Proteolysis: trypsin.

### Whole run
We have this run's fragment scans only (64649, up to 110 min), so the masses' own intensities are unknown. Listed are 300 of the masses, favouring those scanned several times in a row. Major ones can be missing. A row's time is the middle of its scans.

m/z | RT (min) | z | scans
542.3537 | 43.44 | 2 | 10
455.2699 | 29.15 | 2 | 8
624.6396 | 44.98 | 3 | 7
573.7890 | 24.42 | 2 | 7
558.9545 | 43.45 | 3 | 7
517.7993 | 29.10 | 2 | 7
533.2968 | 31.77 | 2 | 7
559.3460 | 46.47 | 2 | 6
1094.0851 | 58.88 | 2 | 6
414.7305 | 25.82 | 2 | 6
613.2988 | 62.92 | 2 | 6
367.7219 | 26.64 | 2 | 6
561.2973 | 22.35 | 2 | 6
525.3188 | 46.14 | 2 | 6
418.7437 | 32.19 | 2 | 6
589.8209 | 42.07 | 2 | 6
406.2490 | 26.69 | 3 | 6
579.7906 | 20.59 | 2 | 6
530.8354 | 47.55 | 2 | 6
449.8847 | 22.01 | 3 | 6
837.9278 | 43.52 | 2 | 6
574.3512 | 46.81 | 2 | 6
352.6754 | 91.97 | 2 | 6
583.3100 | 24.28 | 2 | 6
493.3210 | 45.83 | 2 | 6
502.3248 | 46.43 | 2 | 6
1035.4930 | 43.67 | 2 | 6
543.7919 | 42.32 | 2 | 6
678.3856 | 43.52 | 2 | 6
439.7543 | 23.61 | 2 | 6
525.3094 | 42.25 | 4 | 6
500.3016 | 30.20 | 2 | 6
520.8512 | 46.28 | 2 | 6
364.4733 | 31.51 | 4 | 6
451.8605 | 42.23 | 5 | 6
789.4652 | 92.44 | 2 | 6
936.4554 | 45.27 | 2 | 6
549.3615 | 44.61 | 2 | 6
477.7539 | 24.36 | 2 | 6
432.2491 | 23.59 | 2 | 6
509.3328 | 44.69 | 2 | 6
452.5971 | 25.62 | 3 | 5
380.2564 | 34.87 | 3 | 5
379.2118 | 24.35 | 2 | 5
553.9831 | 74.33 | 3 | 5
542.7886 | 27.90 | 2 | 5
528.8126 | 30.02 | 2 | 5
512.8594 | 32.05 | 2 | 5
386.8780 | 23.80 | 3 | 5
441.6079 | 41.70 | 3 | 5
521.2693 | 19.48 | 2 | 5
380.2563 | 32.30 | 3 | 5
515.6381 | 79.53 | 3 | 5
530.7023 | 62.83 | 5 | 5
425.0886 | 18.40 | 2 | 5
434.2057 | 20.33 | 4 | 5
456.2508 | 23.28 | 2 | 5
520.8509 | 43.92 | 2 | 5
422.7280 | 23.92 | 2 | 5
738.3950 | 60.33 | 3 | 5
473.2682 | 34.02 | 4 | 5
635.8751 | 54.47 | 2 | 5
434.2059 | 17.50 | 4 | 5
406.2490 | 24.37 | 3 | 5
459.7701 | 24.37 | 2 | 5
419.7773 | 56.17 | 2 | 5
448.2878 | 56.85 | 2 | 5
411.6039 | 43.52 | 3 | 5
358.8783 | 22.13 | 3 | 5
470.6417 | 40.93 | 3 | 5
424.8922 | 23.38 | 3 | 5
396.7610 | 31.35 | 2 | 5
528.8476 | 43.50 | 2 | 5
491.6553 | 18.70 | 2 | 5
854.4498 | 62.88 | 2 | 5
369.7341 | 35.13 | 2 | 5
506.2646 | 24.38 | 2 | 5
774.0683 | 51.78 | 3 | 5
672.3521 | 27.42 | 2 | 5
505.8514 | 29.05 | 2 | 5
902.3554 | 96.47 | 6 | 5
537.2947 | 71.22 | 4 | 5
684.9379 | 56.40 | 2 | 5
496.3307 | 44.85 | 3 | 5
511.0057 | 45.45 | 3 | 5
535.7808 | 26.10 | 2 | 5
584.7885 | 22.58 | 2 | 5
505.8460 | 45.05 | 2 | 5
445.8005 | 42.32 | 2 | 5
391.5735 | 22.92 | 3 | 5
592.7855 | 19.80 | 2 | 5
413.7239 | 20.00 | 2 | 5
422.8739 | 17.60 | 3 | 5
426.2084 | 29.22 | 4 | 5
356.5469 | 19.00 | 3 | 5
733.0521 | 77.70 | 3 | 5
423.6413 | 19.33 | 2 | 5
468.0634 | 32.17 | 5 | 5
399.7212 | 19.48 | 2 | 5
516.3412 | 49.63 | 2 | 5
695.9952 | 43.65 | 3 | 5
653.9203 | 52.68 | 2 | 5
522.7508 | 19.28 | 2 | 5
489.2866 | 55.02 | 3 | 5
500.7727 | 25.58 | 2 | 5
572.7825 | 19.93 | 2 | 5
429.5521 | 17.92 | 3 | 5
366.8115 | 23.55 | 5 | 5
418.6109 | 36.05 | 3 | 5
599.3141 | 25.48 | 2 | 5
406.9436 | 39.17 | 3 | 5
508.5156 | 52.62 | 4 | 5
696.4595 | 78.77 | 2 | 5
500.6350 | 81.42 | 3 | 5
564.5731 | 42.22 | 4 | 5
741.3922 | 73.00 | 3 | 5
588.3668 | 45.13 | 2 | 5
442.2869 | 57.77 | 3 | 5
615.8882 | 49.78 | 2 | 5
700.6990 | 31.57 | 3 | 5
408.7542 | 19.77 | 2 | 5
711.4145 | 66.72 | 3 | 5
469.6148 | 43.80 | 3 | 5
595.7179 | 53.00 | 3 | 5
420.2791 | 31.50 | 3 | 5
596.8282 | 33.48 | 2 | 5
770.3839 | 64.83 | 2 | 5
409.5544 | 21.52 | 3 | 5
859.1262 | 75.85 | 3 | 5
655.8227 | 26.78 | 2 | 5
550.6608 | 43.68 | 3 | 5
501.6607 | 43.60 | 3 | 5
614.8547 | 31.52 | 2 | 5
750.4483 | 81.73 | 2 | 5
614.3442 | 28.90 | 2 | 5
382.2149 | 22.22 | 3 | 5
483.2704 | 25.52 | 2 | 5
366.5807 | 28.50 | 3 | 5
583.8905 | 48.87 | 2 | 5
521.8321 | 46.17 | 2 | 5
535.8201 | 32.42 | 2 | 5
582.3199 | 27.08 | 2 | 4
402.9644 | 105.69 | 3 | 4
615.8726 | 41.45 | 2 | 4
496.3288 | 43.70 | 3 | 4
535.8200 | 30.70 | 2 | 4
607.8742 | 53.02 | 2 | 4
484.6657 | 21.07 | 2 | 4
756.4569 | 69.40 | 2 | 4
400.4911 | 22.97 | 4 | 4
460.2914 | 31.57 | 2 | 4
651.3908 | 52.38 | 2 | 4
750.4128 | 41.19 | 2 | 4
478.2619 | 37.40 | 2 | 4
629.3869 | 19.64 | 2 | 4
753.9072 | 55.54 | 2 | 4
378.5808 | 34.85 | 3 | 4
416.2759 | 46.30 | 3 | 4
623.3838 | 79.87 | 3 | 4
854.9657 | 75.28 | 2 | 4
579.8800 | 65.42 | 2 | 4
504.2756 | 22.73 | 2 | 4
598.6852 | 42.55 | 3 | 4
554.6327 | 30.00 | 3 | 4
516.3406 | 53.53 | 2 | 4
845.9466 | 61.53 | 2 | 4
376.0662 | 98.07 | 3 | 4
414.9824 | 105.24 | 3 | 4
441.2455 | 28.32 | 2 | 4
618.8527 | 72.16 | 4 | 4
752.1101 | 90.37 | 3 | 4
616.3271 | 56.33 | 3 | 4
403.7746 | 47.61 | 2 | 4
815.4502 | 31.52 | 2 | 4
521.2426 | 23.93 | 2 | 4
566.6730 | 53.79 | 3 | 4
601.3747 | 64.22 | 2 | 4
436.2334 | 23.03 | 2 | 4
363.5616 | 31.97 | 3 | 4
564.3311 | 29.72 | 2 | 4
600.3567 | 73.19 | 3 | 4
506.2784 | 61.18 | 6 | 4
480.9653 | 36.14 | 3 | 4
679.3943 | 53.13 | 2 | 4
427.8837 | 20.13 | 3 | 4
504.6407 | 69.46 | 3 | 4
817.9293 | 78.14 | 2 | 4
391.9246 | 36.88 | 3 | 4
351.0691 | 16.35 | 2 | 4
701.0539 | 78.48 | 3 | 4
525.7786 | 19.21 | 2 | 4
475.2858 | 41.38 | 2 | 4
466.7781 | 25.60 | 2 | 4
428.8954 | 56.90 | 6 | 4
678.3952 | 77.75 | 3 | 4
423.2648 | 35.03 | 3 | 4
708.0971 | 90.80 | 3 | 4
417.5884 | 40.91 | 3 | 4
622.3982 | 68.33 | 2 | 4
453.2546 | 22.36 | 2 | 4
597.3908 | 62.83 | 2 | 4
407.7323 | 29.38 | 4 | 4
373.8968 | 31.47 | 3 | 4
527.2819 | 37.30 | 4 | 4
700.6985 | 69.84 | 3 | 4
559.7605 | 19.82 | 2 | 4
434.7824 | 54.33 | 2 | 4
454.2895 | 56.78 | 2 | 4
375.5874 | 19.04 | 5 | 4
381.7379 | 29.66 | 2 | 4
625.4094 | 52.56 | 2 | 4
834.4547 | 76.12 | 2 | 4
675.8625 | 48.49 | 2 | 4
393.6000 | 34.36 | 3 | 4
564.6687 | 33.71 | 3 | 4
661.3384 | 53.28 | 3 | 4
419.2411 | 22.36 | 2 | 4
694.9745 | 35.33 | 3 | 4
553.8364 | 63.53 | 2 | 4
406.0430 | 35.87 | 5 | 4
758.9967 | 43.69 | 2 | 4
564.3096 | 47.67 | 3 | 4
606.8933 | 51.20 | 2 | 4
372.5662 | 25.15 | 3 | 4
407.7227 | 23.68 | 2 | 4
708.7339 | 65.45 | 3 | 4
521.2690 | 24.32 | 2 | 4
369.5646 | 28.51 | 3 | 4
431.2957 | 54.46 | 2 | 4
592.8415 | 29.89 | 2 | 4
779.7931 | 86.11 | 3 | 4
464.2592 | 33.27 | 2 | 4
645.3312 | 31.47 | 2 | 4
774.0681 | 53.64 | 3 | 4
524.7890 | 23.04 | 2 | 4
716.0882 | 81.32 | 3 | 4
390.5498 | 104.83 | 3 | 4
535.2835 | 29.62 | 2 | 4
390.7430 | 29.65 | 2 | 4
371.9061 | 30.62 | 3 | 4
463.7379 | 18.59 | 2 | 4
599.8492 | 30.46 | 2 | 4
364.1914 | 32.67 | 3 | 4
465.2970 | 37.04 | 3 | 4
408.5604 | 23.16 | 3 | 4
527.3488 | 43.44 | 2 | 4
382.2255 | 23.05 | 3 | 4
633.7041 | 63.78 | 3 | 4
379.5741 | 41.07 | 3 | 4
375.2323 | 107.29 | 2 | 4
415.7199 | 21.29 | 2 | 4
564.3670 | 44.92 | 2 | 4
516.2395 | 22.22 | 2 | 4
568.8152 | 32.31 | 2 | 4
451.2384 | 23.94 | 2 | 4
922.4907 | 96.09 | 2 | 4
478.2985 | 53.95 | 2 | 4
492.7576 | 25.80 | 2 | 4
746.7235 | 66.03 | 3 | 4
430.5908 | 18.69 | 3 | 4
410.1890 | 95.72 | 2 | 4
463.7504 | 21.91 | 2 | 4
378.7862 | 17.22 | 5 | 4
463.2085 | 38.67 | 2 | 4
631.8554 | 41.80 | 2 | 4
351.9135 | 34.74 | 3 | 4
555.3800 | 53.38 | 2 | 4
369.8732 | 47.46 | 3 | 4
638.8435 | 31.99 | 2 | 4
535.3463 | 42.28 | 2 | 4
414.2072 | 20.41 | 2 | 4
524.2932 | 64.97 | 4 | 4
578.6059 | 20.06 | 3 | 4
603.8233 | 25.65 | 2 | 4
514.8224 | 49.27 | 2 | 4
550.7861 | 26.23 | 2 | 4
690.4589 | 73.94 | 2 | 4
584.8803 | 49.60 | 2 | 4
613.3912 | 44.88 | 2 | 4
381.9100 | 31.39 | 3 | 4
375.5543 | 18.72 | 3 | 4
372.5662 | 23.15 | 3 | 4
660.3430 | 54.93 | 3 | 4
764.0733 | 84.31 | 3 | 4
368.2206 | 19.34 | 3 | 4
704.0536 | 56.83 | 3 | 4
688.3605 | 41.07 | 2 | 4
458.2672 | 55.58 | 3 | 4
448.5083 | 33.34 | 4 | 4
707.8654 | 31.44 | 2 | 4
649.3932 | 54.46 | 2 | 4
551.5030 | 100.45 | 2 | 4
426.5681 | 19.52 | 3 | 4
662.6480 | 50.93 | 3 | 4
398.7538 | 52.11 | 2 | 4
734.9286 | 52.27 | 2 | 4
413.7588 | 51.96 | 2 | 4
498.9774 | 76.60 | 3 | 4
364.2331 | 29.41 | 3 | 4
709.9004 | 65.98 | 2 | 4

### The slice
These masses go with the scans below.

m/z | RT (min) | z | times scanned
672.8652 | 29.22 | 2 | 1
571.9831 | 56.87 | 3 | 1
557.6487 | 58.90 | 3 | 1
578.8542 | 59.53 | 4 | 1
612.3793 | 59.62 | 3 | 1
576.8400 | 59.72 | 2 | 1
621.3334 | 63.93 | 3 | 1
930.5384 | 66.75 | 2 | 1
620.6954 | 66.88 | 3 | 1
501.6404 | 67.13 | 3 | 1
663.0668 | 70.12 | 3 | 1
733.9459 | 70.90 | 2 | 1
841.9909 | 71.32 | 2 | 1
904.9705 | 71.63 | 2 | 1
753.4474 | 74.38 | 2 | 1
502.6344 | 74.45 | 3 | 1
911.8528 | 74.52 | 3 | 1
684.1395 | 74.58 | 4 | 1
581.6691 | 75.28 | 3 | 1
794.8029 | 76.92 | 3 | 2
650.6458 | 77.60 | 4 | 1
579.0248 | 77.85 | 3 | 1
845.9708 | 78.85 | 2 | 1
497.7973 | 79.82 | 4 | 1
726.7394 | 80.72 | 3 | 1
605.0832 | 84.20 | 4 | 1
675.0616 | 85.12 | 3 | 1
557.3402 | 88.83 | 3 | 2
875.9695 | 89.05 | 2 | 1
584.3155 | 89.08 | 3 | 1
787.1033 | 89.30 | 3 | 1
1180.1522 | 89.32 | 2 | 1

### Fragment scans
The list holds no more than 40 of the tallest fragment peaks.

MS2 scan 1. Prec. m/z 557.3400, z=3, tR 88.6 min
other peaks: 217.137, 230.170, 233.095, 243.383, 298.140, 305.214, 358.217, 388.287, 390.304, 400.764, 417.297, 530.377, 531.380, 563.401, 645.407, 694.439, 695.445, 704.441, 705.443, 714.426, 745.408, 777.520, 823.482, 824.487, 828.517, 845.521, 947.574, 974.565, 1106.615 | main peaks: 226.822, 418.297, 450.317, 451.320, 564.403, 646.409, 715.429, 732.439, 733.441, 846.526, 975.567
Best hit: [+304.2071]-IIDSLEMLK[+304.2071], 99%
What each peak is:
ion	m/z
y1	451.320
y2	564.403
y3	695.445
y4	824.487
b1	418.297
b2	531.380
b3	646.409
b4	733.441
b5	846.526
b6	975.567
b7	1106.615
b4-18	715.429
b5-18	828.517
a1	390.304
a4	705.443
a6	947.574
whole tag	305.214

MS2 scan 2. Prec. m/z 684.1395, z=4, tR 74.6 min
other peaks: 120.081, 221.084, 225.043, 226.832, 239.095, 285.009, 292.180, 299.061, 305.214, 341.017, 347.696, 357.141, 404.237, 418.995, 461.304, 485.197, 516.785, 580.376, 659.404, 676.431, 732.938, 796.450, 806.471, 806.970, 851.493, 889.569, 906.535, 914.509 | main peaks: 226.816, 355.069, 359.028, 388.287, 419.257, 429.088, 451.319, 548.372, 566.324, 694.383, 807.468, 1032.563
Best hit: [+304.2071]-NFQLVSEFK[+304.2071]PSGDQPK[+304.2071], 99%
What each peak is:
ion	m/z
y1	451.319
y2	548.372
y3	676.431
y7	1032.563
y7^2	516.785
y8^2	732.938
y9^2	806.471
y11^2	914.509
b1	419.257
b2	566.324
b3	694.383
b4	807.468
b5	906.535
b9^2	851.493
y3-17	659.404
internal-PSGD	357.141
internal-PSGDQ	485.197
internal-FK[+304.2071]	580.376
internal-SEFK[+304.2071]	796.450
F immonium	120.081
whole tag	305.214
y9^2+i	806.970

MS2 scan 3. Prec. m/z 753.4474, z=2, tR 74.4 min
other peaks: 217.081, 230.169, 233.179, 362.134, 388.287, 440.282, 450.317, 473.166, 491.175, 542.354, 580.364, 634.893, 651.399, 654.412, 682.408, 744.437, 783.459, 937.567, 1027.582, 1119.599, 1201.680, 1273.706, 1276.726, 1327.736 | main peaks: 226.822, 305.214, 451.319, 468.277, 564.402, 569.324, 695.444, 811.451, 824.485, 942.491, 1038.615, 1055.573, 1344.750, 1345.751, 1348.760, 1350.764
Best hit: [+304.2071]-YTLEMIK[+304.2071], 99%
What each peak is:
ion	m/z
y1	451.319
y2	564.402
y3	695.444
y4	824.485
y5	937.567
y6	1038.615
b1	468.277
b2	569.324
b3	682.408
b4	811.451
b5	942.491
b6	1055.573
a1	440.282
a3	654.412
a4	783.459
a6	1027.582
prec-18^2	744.437
whole tag	305.214

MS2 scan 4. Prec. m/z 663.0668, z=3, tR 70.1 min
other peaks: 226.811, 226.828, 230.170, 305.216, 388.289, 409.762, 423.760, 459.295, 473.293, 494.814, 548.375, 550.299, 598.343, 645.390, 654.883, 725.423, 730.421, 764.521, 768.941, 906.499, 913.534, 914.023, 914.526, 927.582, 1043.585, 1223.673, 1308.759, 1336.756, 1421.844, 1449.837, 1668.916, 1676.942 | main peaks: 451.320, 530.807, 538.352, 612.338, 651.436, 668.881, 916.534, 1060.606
Best hit: [+304.2071]-RAQSVVDYLISK[+304.2071], 99%
What each peak is:
ion	m/z
y1	451.320
y2	538.352
y3	651.436
y4	764.521
y5	927.582
b5^2	423.760
b6^2	473.293
b7	1060.606
b7^2	530.807
b8	1223.673
b8^2	612.338
b9	1336.756
b9^2	668.881
b10	1449.837
b10^2	725.423
b11^2	768.941
b4-17	730.421
b7-17	1043.585
a9	1308.759
a10	1421.844
whole tag	305.216

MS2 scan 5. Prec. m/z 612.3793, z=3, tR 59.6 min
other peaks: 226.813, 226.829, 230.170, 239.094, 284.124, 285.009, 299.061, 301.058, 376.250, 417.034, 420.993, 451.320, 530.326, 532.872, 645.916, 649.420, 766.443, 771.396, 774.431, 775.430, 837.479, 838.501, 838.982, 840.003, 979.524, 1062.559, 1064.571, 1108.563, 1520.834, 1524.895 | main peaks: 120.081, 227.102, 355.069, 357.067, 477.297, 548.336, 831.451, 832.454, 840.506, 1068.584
Best hit: [+304.2071]-K[+304.2071]ILTPELEQR, 60%
What each peak is:
ion	m/z
y6	771.396
b4^2	532.872
b6^2	645.916

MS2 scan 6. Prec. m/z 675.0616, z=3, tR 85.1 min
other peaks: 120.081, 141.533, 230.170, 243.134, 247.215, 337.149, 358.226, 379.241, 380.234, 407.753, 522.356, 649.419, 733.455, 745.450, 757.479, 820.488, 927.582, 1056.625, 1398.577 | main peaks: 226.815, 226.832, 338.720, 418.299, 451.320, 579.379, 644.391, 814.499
Best hit: [+304.2071]-LPQ[+0.9840]LGIEFSGPGAK[+304.2071], 95%
What each peak is:
ion	m/z
y1	451.320
y2	522.356
y3	579.379
y4^2	338.720
y5	733.455
y6	820.488
b1	418.299
b3	644.391
b4	757.479
b5	814.499
b6	927.582
b7	1056.625
internal-Q[+0.9840]L	243.134
F immonium	120.081

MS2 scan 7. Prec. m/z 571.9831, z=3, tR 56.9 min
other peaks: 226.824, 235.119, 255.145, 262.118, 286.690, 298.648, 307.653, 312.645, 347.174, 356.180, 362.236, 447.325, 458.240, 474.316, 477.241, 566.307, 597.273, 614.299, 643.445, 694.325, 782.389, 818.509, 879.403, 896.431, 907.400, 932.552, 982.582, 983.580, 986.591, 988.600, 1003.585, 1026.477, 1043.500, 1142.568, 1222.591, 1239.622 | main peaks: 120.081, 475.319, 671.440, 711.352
Best hit: [+304.2071]-GIPVFNAPHSNTR, 99%
What each peak is:
ion	m/z
y4	477.241
y5	614.299
y5^2	307.653
y6	711.352
y6^2	356.180
y7	782.389
y8	896.431
y9	1043.500
y10	1142.568
y11	1239.622
b1	362.236
b2	475.319
b4	671.440
b5	818.509
b6	932.552
b7	1003.585
y5-17	597.273
y5-18^2	298.648
y6-17	694.325
y6-18^2	347.174
y8-17	879.403
y9-17	1026.477
y11-17	1222.591
a2	447.325
a4	643.445
prec-17^3	566.307
internal-PH	235.119
internal-FN	262.118
internal-PVFN	458.240
F immonium	120.081

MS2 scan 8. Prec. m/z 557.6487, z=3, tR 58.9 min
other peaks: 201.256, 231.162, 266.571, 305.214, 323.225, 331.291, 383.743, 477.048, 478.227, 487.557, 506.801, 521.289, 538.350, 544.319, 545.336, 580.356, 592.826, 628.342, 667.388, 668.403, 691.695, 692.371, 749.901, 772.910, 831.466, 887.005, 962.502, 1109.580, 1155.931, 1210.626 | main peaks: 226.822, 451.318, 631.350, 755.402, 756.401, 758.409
Best hit: [+304.2071]-RTFMSISGAQIR, 99%
What each peak is:
ion	m/z
y5	544.319
y6	631.350
y8	831.466
y9	962.502
y10	1109.580
y11	1210.626
b1^2	231.162
b8^2	592.826
b9^2	628.342
b10^2	692.371
b2-17	545.336
whole tag	305.214

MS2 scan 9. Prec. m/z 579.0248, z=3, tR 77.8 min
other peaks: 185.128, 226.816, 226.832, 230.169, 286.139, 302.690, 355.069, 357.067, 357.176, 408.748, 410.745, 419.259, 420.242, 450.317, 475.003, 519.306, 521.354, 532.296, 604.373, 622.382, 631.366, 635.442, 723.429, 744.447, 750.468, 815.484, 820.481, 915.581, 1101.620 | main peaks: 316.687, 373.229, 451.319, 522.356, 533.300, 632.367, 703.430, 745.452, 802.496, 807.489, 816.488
Best hit: [+304.2071]-DVLAVLPTGGGK[+304.2071], 99%
What each peak is:
ion	m/z
y1	451.319
y4	622.382
y5	723.429
y6	820.481
y6^2	410.745
b1	420.242
b2	519.306
b4	703.430
b5	802.496
b6	915.581
y4-18	604.373

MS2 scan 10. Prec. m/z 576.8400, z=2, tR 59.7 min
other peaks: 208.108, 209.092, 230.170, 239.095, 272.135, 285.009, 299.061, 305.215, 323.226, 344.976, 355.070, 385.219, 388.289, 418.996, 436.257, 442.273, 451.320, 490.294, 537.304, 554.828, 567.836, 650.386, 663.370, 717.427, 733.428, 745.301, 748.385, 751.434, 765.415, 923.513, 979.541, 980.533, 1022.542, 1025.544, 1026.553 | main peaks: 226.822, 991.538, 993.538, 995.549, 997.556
Best hit: [+304.2071]-MTLTLNR, 50%
What each peak is:
ion	m/z
y6	717.427
b1	436.257
b2	537.304
b3	650.386
b4	751.434
y2-17	272.135
y3-17	385.219
b4-18	733.428
prec-18^2	567.836
whole tag	305.215

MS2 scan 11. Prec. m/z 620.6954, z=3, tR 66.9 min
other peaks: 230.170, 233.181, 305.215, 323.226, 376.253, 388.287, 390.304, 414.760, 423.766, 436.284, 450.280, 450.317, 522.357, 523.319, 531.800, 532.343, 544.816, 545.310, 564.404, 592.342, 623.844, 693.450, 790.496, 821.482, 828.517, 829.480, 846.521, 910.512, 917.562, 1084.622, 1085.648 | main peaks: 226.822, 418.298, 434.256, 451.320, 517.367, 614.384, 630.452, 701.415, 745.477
Best hit: [+304.2071]-IVLDTANGASYK[+304.2071], 99%
What each peak is:
ion	m/z
y1	451.320
y2	614.384
y3	701.415
y5	829.480
b1	418.298
b2	517.367
b3	630.452
b4	745.477
b5	846.521
b6	917.562
b5-18	828.517
a1	390.304
whole tag	305.215

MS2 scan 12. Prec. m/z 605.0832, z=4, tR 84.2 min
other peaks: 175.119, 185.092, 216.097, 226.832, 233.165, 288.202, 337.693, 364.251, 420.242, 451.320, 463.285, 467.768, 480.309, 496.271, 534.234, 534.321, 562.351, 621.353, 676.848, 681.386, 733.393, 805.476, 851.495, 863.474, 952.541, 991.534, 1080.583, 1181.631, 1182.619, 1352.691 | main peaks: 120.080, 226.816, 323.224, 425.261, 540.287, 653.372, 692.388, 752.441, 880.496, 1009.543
Best hit: [+304.2071]-TGISAAFLGNTAEQVIDHLR, 99%
What each peak is:
ion	m/z
y1	175.119
y2	288.202
y3	425.261
y4	540.287
y5	653.372
y6	752.441
y7	880.496
y8	1009.543
y9	1080.583
y10	1181.631
y12	1352.691
y12^2	676.848
y13^2	733.393
b2	463.285
b6	805.476
b7	952.541
y7-17	863.474
y8-18	991.534
y8-18^2	496.271
internal-NT	216.097
F immonium	120.080

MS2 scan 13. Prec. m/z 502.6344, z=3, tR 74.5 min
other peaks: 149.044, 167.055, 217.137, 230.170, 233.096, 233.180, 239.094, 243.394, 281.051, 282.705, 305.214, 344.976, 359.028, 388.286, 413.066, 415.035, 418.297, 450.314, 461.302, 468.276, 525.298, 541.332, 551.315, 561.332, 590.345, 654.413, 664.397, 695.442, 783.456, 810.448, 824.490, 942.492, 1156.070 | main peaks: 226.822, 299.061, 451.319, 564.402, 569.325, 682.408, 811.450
Same neutral mass as scan 3, in a different charge state and at about the same time. The peaks in common include that scan's b2, b3, b4, b5, y1, y2, y3 and y4.
Best hit: [+304.2071]-YTLEMIK[+304.2071], 99%
What each peak is:
ion	m/z
y1	451.319
y2	564.402
y2^2	282.705
y3	695.442
y4	824.490
b1	468.276
b2	569.325
b3	682.408
b4	811.450
b5	942.492
b2-18	551.315
b3-18	664.397
a2	541.332
a3	654.413
a4	783.456
whole tag	305.214

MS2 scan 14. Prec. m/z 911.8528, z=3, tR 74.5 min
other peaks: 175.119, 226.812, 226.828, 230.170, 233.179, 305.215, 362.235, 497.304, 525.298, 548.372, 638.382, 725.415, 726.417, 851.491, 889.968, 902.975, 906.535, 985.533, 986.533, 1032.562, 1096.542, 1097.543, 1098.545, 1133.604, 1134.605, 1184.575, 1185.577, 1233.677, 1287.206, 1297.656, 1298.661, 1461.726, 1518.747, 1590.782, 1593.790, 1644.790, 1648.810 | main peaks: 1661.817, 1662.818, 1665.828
Same neutral mass as scan 2, at another charge and at about the same time. Shared peaks include that scan's b5, b9^2, y2 and y7.
Best hit: [+304.2071]-NFQLVSEFK[+304.2071]PSGDQPK[+304.2071], 60%
What each peak is:
ion	m/z
y2	548.372
y7	1032.562
b5	906.535
b9^2	851.491
b15-17^2	1133.604
whole tag	305.215
Probable second peptide in the scan: [+304.2071]-GYLSPYFVTNAER, charge 2, m/z 910.98; its peaks: y1 175.119, b2 525.298, b3 638.382, b4 725.415, b6 985.533, y9 1096.542

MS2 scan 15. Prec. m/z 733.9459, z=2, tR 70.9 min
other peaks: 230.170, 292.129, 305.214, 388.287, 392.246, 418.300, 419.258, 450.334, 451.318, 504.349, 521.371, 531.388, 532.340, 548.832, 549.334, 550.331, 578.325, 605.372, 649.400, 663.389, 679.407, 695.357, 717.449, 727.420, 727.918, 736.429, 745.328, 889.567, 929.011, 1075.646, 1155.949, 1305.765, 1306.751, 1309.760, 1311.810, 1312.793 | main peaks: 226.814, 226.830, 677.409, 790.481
Best hit: [+304.2071]-SWVIPEK[+304.2071], 25%
What each peak is:
ion	m/z
y1	451.318
y3	677.409
y5	889.567
y6	1075.646
b1	392.246
b2	578.325
b4	790.481
a2	550.331
a3	649.400
whole tag	305.214

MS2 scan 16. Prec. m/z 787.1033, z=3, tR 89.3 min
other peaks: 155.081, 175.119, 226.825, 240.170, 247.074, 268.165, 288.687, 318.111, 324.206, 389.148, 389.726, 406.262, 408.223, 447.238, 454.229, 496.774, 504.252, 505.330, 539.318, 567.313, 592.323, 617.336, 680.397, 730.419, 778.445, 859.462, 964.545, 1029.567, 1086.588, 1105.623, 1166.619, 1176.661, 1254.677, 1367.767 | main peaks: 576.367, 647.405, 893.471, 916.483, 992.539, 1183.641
Best hit: [+304.2071]-TVAAMDVLAPGIGEIIGGSQR, 99%
What each peak is:
ion	m/z
y1	175.119
y5	504.252
y6	617.336
y7	730.419
y8	859.462
y9	916.483
y10	1029.567
y11	1086.588
y12	1183.641
y12^2	592.323
y13	1254.677
y14	1367.767
b1	406.262
b2	505.330
b3	576.367
b4	647.405
b5	778.445
b6	893.471
b7	992.539
b8	1105.623
b9	1176.661
y12-17	1166.619
a7	964.545
internal-PG	155.081
internal-MD	247.074
internal-PGI	268.165
internal-AMD	318.111
internal-AAMD	389.148
internal-PGIGE	454.229
internal-PGIGEI	567.313

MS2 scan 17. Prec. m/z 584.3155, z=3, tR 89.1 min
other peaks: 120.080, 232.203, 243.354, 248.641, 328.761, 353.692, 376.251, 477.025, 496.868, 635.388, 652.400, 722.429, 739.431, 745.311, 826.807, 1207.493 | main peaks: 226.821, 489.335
Best hit: [+304.2071]-ALYSFDDFLISR, 90%
What each peak is:
ion	m/z
y5	635.388
b1	376.251
b2	489.335
b3	652.400
b4	739.431
F immonium	120.080

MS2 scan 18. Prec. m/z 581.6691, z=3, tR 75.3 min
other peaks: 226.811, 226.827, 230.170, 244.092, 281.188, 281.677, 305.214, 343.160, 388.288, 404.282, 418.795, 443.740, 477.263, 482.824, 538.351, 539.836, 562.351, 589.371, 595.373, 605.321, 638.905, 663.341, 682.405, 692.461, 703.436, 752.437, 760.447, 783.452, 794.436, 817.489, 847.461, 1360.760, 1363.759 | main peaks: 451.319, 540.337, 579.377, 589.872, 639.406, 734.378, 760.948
Best hit: [+304.2071]-GDWALLTSGSK[+304.2071], 99%
What each peak is:
ion	m/z
y1	451.319
y2	538.351
y3	595.373
y4	682.405
y5	783.452
b2	477.263
b3	663.341
b4	734.378
b5	847.461
y10-18	1363.759
whole tag	305.214

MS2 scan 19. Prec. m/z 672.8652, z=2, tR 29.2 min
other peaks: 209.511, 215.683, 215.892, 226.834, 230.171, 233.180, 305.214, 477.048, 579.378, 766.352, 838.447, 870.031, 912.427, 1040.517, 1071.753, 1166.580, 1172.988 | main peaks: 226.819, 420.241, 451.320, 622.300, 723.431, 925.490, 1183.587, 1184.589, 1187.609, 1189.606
Best hit: [+304.2071]-N[+0.9840]SDGSGAK[+304.2071], 99%
What each peak is:
ion	m/z
y1	451.320
y3	579.378
y5	723.431
y7	925.490
b1	420.241
b3	622.300
b5	766.352
whole tag	305.214

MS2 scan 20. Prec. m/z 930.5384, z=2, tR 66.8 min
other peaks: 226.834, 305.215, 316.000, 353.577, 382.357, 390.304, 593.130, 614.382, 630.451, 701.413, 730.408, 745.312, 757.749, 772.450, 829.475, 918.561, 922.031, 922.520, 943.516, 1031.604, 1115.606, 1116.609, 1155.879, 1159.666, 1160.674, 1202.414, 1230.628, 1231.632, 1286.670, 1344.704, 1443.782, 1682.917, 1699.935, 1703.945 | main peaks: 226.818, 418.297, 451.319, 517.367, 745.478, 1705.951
The same neutral mass as scan 11, in a different charge state and at about the same time. Shared peaks include scan 11's b1, b2, b3, b4, y1, y2, y3 and y5.
Best hit: [+304.2071]-IVLDTANGASYK[+304.2071], 99%
What each peak is:
ion	m/z
y1	451.319
y2	614.382
y3	701.413
y4	772.450
y5	829.475
y6	943.516
y8	1115.606
y9	1230.628
b1	418.297
b2	517.367
b3	630.451
b4	745.478
b7	1031.604
b9	1159.666
a1	390.304
prec-17^2	922.031
whole tag	305.215
y8+i	1116.609
b9+i	1160.674
y9+i	1231.632

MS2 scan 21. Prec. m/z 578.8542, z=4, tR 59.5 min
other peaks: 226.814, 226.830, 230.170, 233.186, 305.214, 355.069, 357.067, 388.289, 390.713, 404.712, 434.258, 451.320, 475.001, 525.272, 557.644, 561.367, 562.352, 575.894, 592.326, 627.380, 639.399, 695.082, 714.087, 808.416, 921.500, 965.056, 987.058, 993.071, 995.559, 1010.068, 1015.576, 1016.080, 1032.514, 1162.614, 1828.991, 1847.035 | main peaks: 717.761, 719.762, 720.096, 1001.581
Best hit: [+304.2071]-EAAMRGEIPGLK[+304.2071]K[+304.2071], 90%
What each peak is:
ion	m/z
y1	451.320
y5^2	575.894
b1	434.258
b7^2	525.272
b8	1162.614
b7-17	1032.514
whole tag	305.214

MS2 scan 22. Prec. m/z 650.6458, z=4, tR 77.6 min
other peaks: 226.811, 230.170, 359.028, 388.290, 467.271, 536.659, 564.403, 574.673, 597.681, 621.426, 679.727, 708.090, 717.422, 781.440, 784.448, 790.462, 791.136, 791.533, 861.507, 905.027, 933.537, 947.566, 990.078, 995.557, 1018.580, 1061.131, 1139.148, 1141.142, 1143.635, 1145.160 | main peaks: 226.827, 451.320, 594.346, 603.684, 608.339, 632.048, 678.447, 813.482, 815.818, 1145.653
Best hit: [+304.2071]-TRELEK[+304.2071]LENSLGGIK[+304.2071], 99%
What each peak is:
ion	m/z
y1	451.320
y2	564.403
y3	621.426
y4	678.447
y5	791.533
b5	933.537
b5^2	467.271
b8^3	536.659
b9^2	861.507
b9^3	574.673
b10^2	905.027
b10^3	603.684
b12^2	990.078
b13^2	1018.580

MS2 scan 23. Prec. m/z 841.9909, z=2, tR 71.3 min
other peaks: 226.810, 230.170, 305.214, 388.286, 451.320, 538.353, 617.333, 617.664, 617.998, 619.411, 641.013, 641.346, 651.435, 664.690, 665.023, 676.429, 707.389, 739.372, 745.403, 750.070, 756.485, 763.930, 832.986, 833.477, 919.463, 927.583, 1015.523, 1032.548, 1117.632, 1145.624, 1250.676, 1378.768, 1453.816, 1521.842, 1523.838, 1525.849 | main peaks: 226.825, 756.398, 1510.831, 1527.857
Relative to scan 4, this peptide measures about 304.21 Da lighter. Recurring here: scan 4's y1, y2, y3 and y5. Shifted by that mass: scan 4's b7 to 756.398, b8 to 919.463, b9 to 1032.548, b10 to 1145.624.
Best hit: RAQSVVDYLISK[+304.2071], 99%
What each peak is:
ion	m/z
y1	451.320
y2	538.353
y3	651.435
y5	927.583
b7	756.398
b8	919.463
b9	1032.548
b10	1145.624
b7-17	739.372
b9-17	1015.523
a10	1117.632
prec-18^2	832.986
prec-17^2	833.477
whole tag	305.214

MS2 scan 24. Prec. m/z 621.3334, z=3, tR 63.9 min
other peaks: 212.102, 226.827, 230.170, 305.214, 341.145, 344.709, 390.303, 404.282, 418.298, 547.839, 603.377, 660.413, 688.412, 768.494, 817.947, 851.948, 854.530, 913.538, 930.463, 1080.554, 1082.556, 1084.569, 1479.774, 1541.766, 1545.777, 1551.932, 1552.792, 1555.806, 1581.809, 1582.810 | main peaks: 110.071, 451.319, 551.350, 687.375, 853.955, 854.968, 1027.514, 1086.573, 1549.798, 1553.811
Best hit: [+304.2071]-VFHFPNEPVSQTR, 99%
What each peak is:
ion	m/z
y6	687.375
y8	930.463
y9	1027.514
b1	404.282
b2	551.350
b3	688.412
b3^2	344.709
a3	660.413
internal-PNE	341.145
H immonium	110.071
whole tag	305.214

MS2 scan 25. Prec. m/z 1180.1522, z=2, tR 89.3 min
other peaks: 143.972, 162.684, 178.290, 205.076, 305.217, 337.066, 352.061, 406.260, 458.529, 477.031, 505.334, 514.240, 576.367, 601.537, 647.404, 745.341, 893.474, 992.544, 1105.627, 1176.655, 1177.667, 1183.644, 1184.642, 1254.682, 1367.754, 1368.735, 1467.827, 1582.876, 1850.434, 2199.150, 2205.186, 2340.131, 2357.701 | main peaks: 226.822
Same neutral mass as scan 16, in a different charge state and at about the same time. Shared peaks include scan 16's b4, b6, b7, b8, b9, y12, y13 and y14.
Best hit: [+304.2071]-TVAAMDVLAPGIGEIIGGSQR, 90%
What each peak is:
ion	m/z
y12	1183.644
y13	1254.682
y14	1367.754
b1	406.260
b2	505.334
b3	576.367
b4	647.404
b6	893.474
b7	992.544
b8	1105.627
b9	1176.655
whole tag	305.217
b9+i	1177.667
y12+i	1184.642

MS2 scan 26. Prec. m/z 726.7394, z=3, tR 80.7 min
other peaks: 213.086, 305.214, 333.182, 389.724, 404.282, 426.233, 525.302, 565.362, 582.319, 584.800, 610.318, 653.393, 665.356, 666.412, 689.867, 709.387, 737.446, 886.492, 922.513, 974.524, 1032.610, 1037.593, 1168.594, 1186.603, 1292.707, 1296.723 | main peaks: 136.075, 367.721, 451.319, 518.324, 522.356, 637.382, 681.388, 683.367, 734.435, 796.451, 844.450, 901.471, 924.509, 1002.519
Best hit: [+304.2071]-NYTIQIFQEATNK[+304.2071], 99%
What each peak is:
ion	m/z
y1	451.319
y2	565.362
y3	666.412
y4	737.446
b2	582.319
b3	683.367
b4	796.451
b5	924.509
b6	1037.593
b3-18	665.356
Y immonium	136.075
whole tag	305.214
Probable second peptide in the scan: [+304.2071]-VNYYGTPSPLSQVASISTPDAK[+304.2071], charge 4, m/z 726.65; its peaks: b2 518.324, y2 522.356, y3 637.382, b3 681.388, y4 734.435, b4 844.450, b5 901.471, y6 922.513, b6 1002.519, b8 1186.603

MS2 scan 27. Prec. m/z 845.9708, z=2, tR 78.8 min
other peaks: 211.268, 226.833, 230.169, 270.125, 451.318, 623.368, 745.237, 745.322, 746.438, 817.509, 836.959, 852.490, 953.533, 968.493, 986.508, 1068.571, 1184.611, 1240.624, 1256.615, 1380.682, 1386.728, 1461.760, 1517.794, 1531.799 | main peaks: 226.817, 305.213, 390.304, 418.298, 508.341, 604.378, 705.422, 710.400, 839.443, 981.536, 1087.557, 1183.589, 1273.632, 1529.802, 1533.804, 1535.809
Best hit: [+304.2071]-LWTFESDGK[+304.2071], 99%
What each peak is:
ion	m/z
y1	451.318
y2	508.341
y3	623.368
y4	710.400
y5	839.443
y6	986.508
y7	1087.557
y8	1273.632
b1	418.298
b2	604.378
b3	705.422
b4	852.490
b5	981.536
b6	1068.571
b7	1183.589
b8	1240.624
y6-18	968.493
y8-17	1256.615
a1	390.304
a5	953.533
prec-18^2	836.959
whole tag	305.213

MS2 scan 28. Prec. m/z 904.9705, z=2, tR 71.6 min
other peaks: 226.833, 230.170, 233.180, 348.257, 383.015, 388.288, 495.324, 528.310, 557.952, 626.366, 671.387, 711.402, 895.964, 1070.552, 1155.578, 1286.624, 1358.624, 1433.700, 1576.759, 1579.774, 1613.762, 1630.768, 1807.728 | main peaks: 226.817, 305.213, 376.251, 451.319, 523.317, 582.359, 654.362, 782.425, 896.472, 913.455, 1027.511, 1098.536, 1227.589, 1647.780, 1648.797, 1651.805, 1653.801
Best hit: [+304.2071]-AFMQMNAEMK[+304.2071], 99%
What each peak is:
ion	m/z
y1	451.319
y2	582.359
y3	711.402
y5	896.472
y7	1155.578
y8	1286.624
y9	1433.700
b1	376.251
b2	523.317
b3	654.362
b4	782.425
b5	913.455
b6	1027.511
b7	1098.536
b8	1227.589
b9	1358.624
a1	348.257
a2	495.324
a3	626.366
prec-18^2	895.964
whole tag	305.213

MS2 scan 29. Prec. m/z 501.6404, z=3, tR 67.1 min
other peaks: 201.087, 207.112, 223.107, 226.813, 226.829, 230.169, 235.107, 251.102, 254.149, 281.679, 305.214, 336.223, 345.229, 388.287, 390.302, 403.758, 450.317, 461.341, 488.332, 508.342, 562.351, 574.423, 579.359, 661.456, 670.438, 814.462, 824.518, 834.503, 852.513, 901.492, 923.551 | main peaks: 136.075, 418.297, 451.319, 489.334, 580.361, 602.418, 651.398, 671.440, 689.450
Best hit: [+304.2071]-LALSYAEK[+304.2071], 99%
What each peak is:
ion	m/z
y1	451.319
y2	580.361
y3	651.398
y4	814.462
y5	901.492
b1	418.297
b2	489.334
b3	602.418
b4	689.450
b5	852.513
b6	923.551
y2-18	562.351
y2-18^2	281.679
b4-18	671.440
b5-18	834.503
a1	390.302
a2	461.341
a3	574.423
a4	661.456
a5	824.518
internal-AE	201.087
internal-YA-28	207.112
internal-SY-28	223.107
internal-YA	235.107
internal-SY	251.102
Y immonium	136.075
whole tag	305.214

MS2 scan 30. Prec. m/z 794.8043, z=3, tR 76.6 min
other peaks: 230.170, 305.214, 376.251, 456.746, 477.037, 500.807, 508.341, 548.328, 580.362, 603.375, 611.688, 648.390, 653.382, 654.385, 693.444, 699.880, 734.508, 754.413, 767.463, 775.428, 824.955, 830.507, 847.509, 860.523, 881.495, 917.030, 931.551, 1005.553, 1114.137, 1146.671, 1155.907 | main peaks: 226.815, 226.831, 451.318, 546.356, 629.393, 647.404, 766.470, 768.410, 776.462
Best hit: [+304.2071]-GTAISLVEAHDHLLLGK[+304.2071], 99%
What each peak is:
ion	m/z
y1	451.318
y2	508.341
y4	734.508
y9^2	654.385
b4	647.404
b9	1146.671
b11^2	699.880
b12^2	768.410
b13^2	824.955
b14^2	881.495
b4-18	629.393
whole tag	305.214

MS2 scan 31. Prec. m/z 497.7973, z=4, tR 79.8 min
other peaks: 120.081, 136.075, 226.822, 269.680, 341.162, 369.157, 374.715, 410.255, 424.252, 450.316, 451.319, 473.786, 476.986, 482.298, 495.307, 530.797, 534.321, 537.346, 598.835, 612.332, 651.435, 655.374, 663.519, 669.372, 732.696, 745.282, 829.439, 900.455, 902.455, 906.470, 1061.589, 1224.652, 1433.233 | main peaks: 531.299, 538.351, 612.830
Compared with scan 4, the neutral mass is about 0.98 Da heavier. The peaks in common include that scan's y1, y2 and y3. Shifted by that mass, divided by the ion's charge: that scan's b5^2 to 424.252, b6^2 to 473.786, b7 to 1061.589, b7^2 to 531.299, b8 to 1224.652.
Best hit: [+304.2071]-RAQ[+0.9840]SVVDYLISK[+304.2071], 95%
What each peak is:
ion	m/z
y1	451.319
y2	538.351
y2^2	269.680
y3	651.435
b4^2	374.715
b5^2	424.252
b6^2	473.786
b7	1061.589
b7^2	531.299
b8	1224.652
b8^2	612.830
b9^2	669.372
Y immonium	136.075

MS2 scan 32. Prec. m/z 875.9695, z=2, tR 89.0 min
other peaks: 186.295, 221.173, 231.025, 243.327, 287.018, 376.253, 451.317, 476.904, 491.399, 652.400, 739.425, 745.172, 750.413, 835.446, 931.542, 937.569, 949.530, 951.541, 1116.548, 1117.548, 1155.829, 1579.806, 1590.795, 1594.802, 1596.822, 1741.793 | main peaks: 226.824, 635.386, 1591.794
The same neutral mass as scan 17, in a different charge state and at about the same time. Shared peaks include that scan's b1, b3, b4 and y5.
Best hit: [+304.2071]-ALYSFDDFLISR, 90%
What each peak is:
ion	m/z
y5	635.386
y6	750.413
b1	376.253
b3	652.400
b4	739.425
b7	1116.548
b7+i	1117.548

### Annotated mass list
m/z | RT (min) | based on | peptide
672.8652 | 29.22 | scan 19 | [+304.2071]-N[+0.9840]SDGSGAK[+304.2071]
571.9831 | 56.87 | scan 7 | [+304.2071]-GIPVFNAPHSNTR
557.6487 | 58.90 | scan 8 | [+304.2071]-RTFMSISGAQIR
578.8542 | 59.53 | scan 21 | [+304.2071]-EAAMRGEIPGLK[+304.2071]K[+304.2071]
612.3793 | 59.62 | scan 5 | [+304.2071]-K[+304.2071]ILTPELEQR (uncertain)
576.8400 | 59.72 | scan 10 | [+304.2071]-MTLTLNR (only a guess)
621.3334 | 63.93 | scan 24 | [+304.2071]-VFHFPNEPVSQTR
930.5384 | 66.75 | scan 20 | [+304.2071]-IVLDTANGASYK[+304.2071]
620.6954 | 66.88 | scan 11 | [+304.2071]-IVLDTANGASYK[+304.2071]
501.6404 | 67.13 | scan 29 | [+304.2071]-LALSYAEK[+304.2071]
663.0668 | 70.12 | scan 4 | [+304.2071]-RAQSVVDYLISK[+304.2071]
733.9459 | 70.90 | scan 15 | [+304.2071]-SWVIPEK[+304.2071] (only a guess)
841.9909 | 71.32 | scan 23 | RAQSVVDYLISK[+304.2071]
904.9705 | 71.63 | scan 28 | [+304.2071]-AFMQMNAEMK[+304.2071]
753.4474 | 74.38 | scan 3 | [+304.2071]-YTLEMIK[+304.2071]
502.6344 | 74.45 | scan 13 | [+304.2071]-YTLEMIK[+304.2071]
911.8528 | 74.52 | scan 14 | [+304.2071]-NFQLVSEFK[+304.2071]PSGDQPK[+304.2071] (uncertain)
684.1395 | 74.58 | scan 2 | [+304.2071]-NFQLVSEFK[+304.2071]PSGDQPK[+304.2071]
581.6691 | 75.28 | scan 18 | [+304.2071]-GDWALLTSGSK[+304.2071]
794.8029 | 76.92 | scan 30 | [+304.2071]-GTAISLVEAHDHLLLGK[+304.2071]
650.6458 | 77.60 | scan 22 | [+304.2071]-TRELEK[+304.2071]LENSLGGIK[+304.2071]
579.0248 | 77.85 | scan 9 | [+304.2071]-DVLAVLPTGGGK[+304.2071]
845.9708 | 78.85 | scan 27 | [+304.2071]-LWTFESDGK[+304.2071]
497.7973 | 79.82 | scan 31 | [+304.2071]-RAQ[+0.9840]SVVDYLISK[+304.2071]
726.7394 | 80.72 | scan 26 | [+304.2071]-NYTIQIFQEATNK[+304.2071]
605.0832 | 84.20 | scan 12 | [+304.2071]-TGISAAFLGNTAEQVIDHLR
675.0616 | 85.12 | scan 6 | [+304.2071]-LPQ[+0.9840]LGIEFSGPGAK[+304.2071]
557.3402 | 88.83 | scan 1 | [+304.2071]-IIDSLEMLK[+304.2071]
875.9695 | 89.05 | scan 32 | [+304.2071]-ALYSFDDFLISR
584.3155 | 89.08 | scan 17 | [+304.2071]-ALYSFDDFLISR
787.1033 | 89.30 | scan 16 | [+304.2071]-TVAAMDVLAPGIGEIIGGSQR
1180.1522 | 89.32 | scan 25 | [+304.2071]-TVAAMDVLAPGIGEIIGGSQR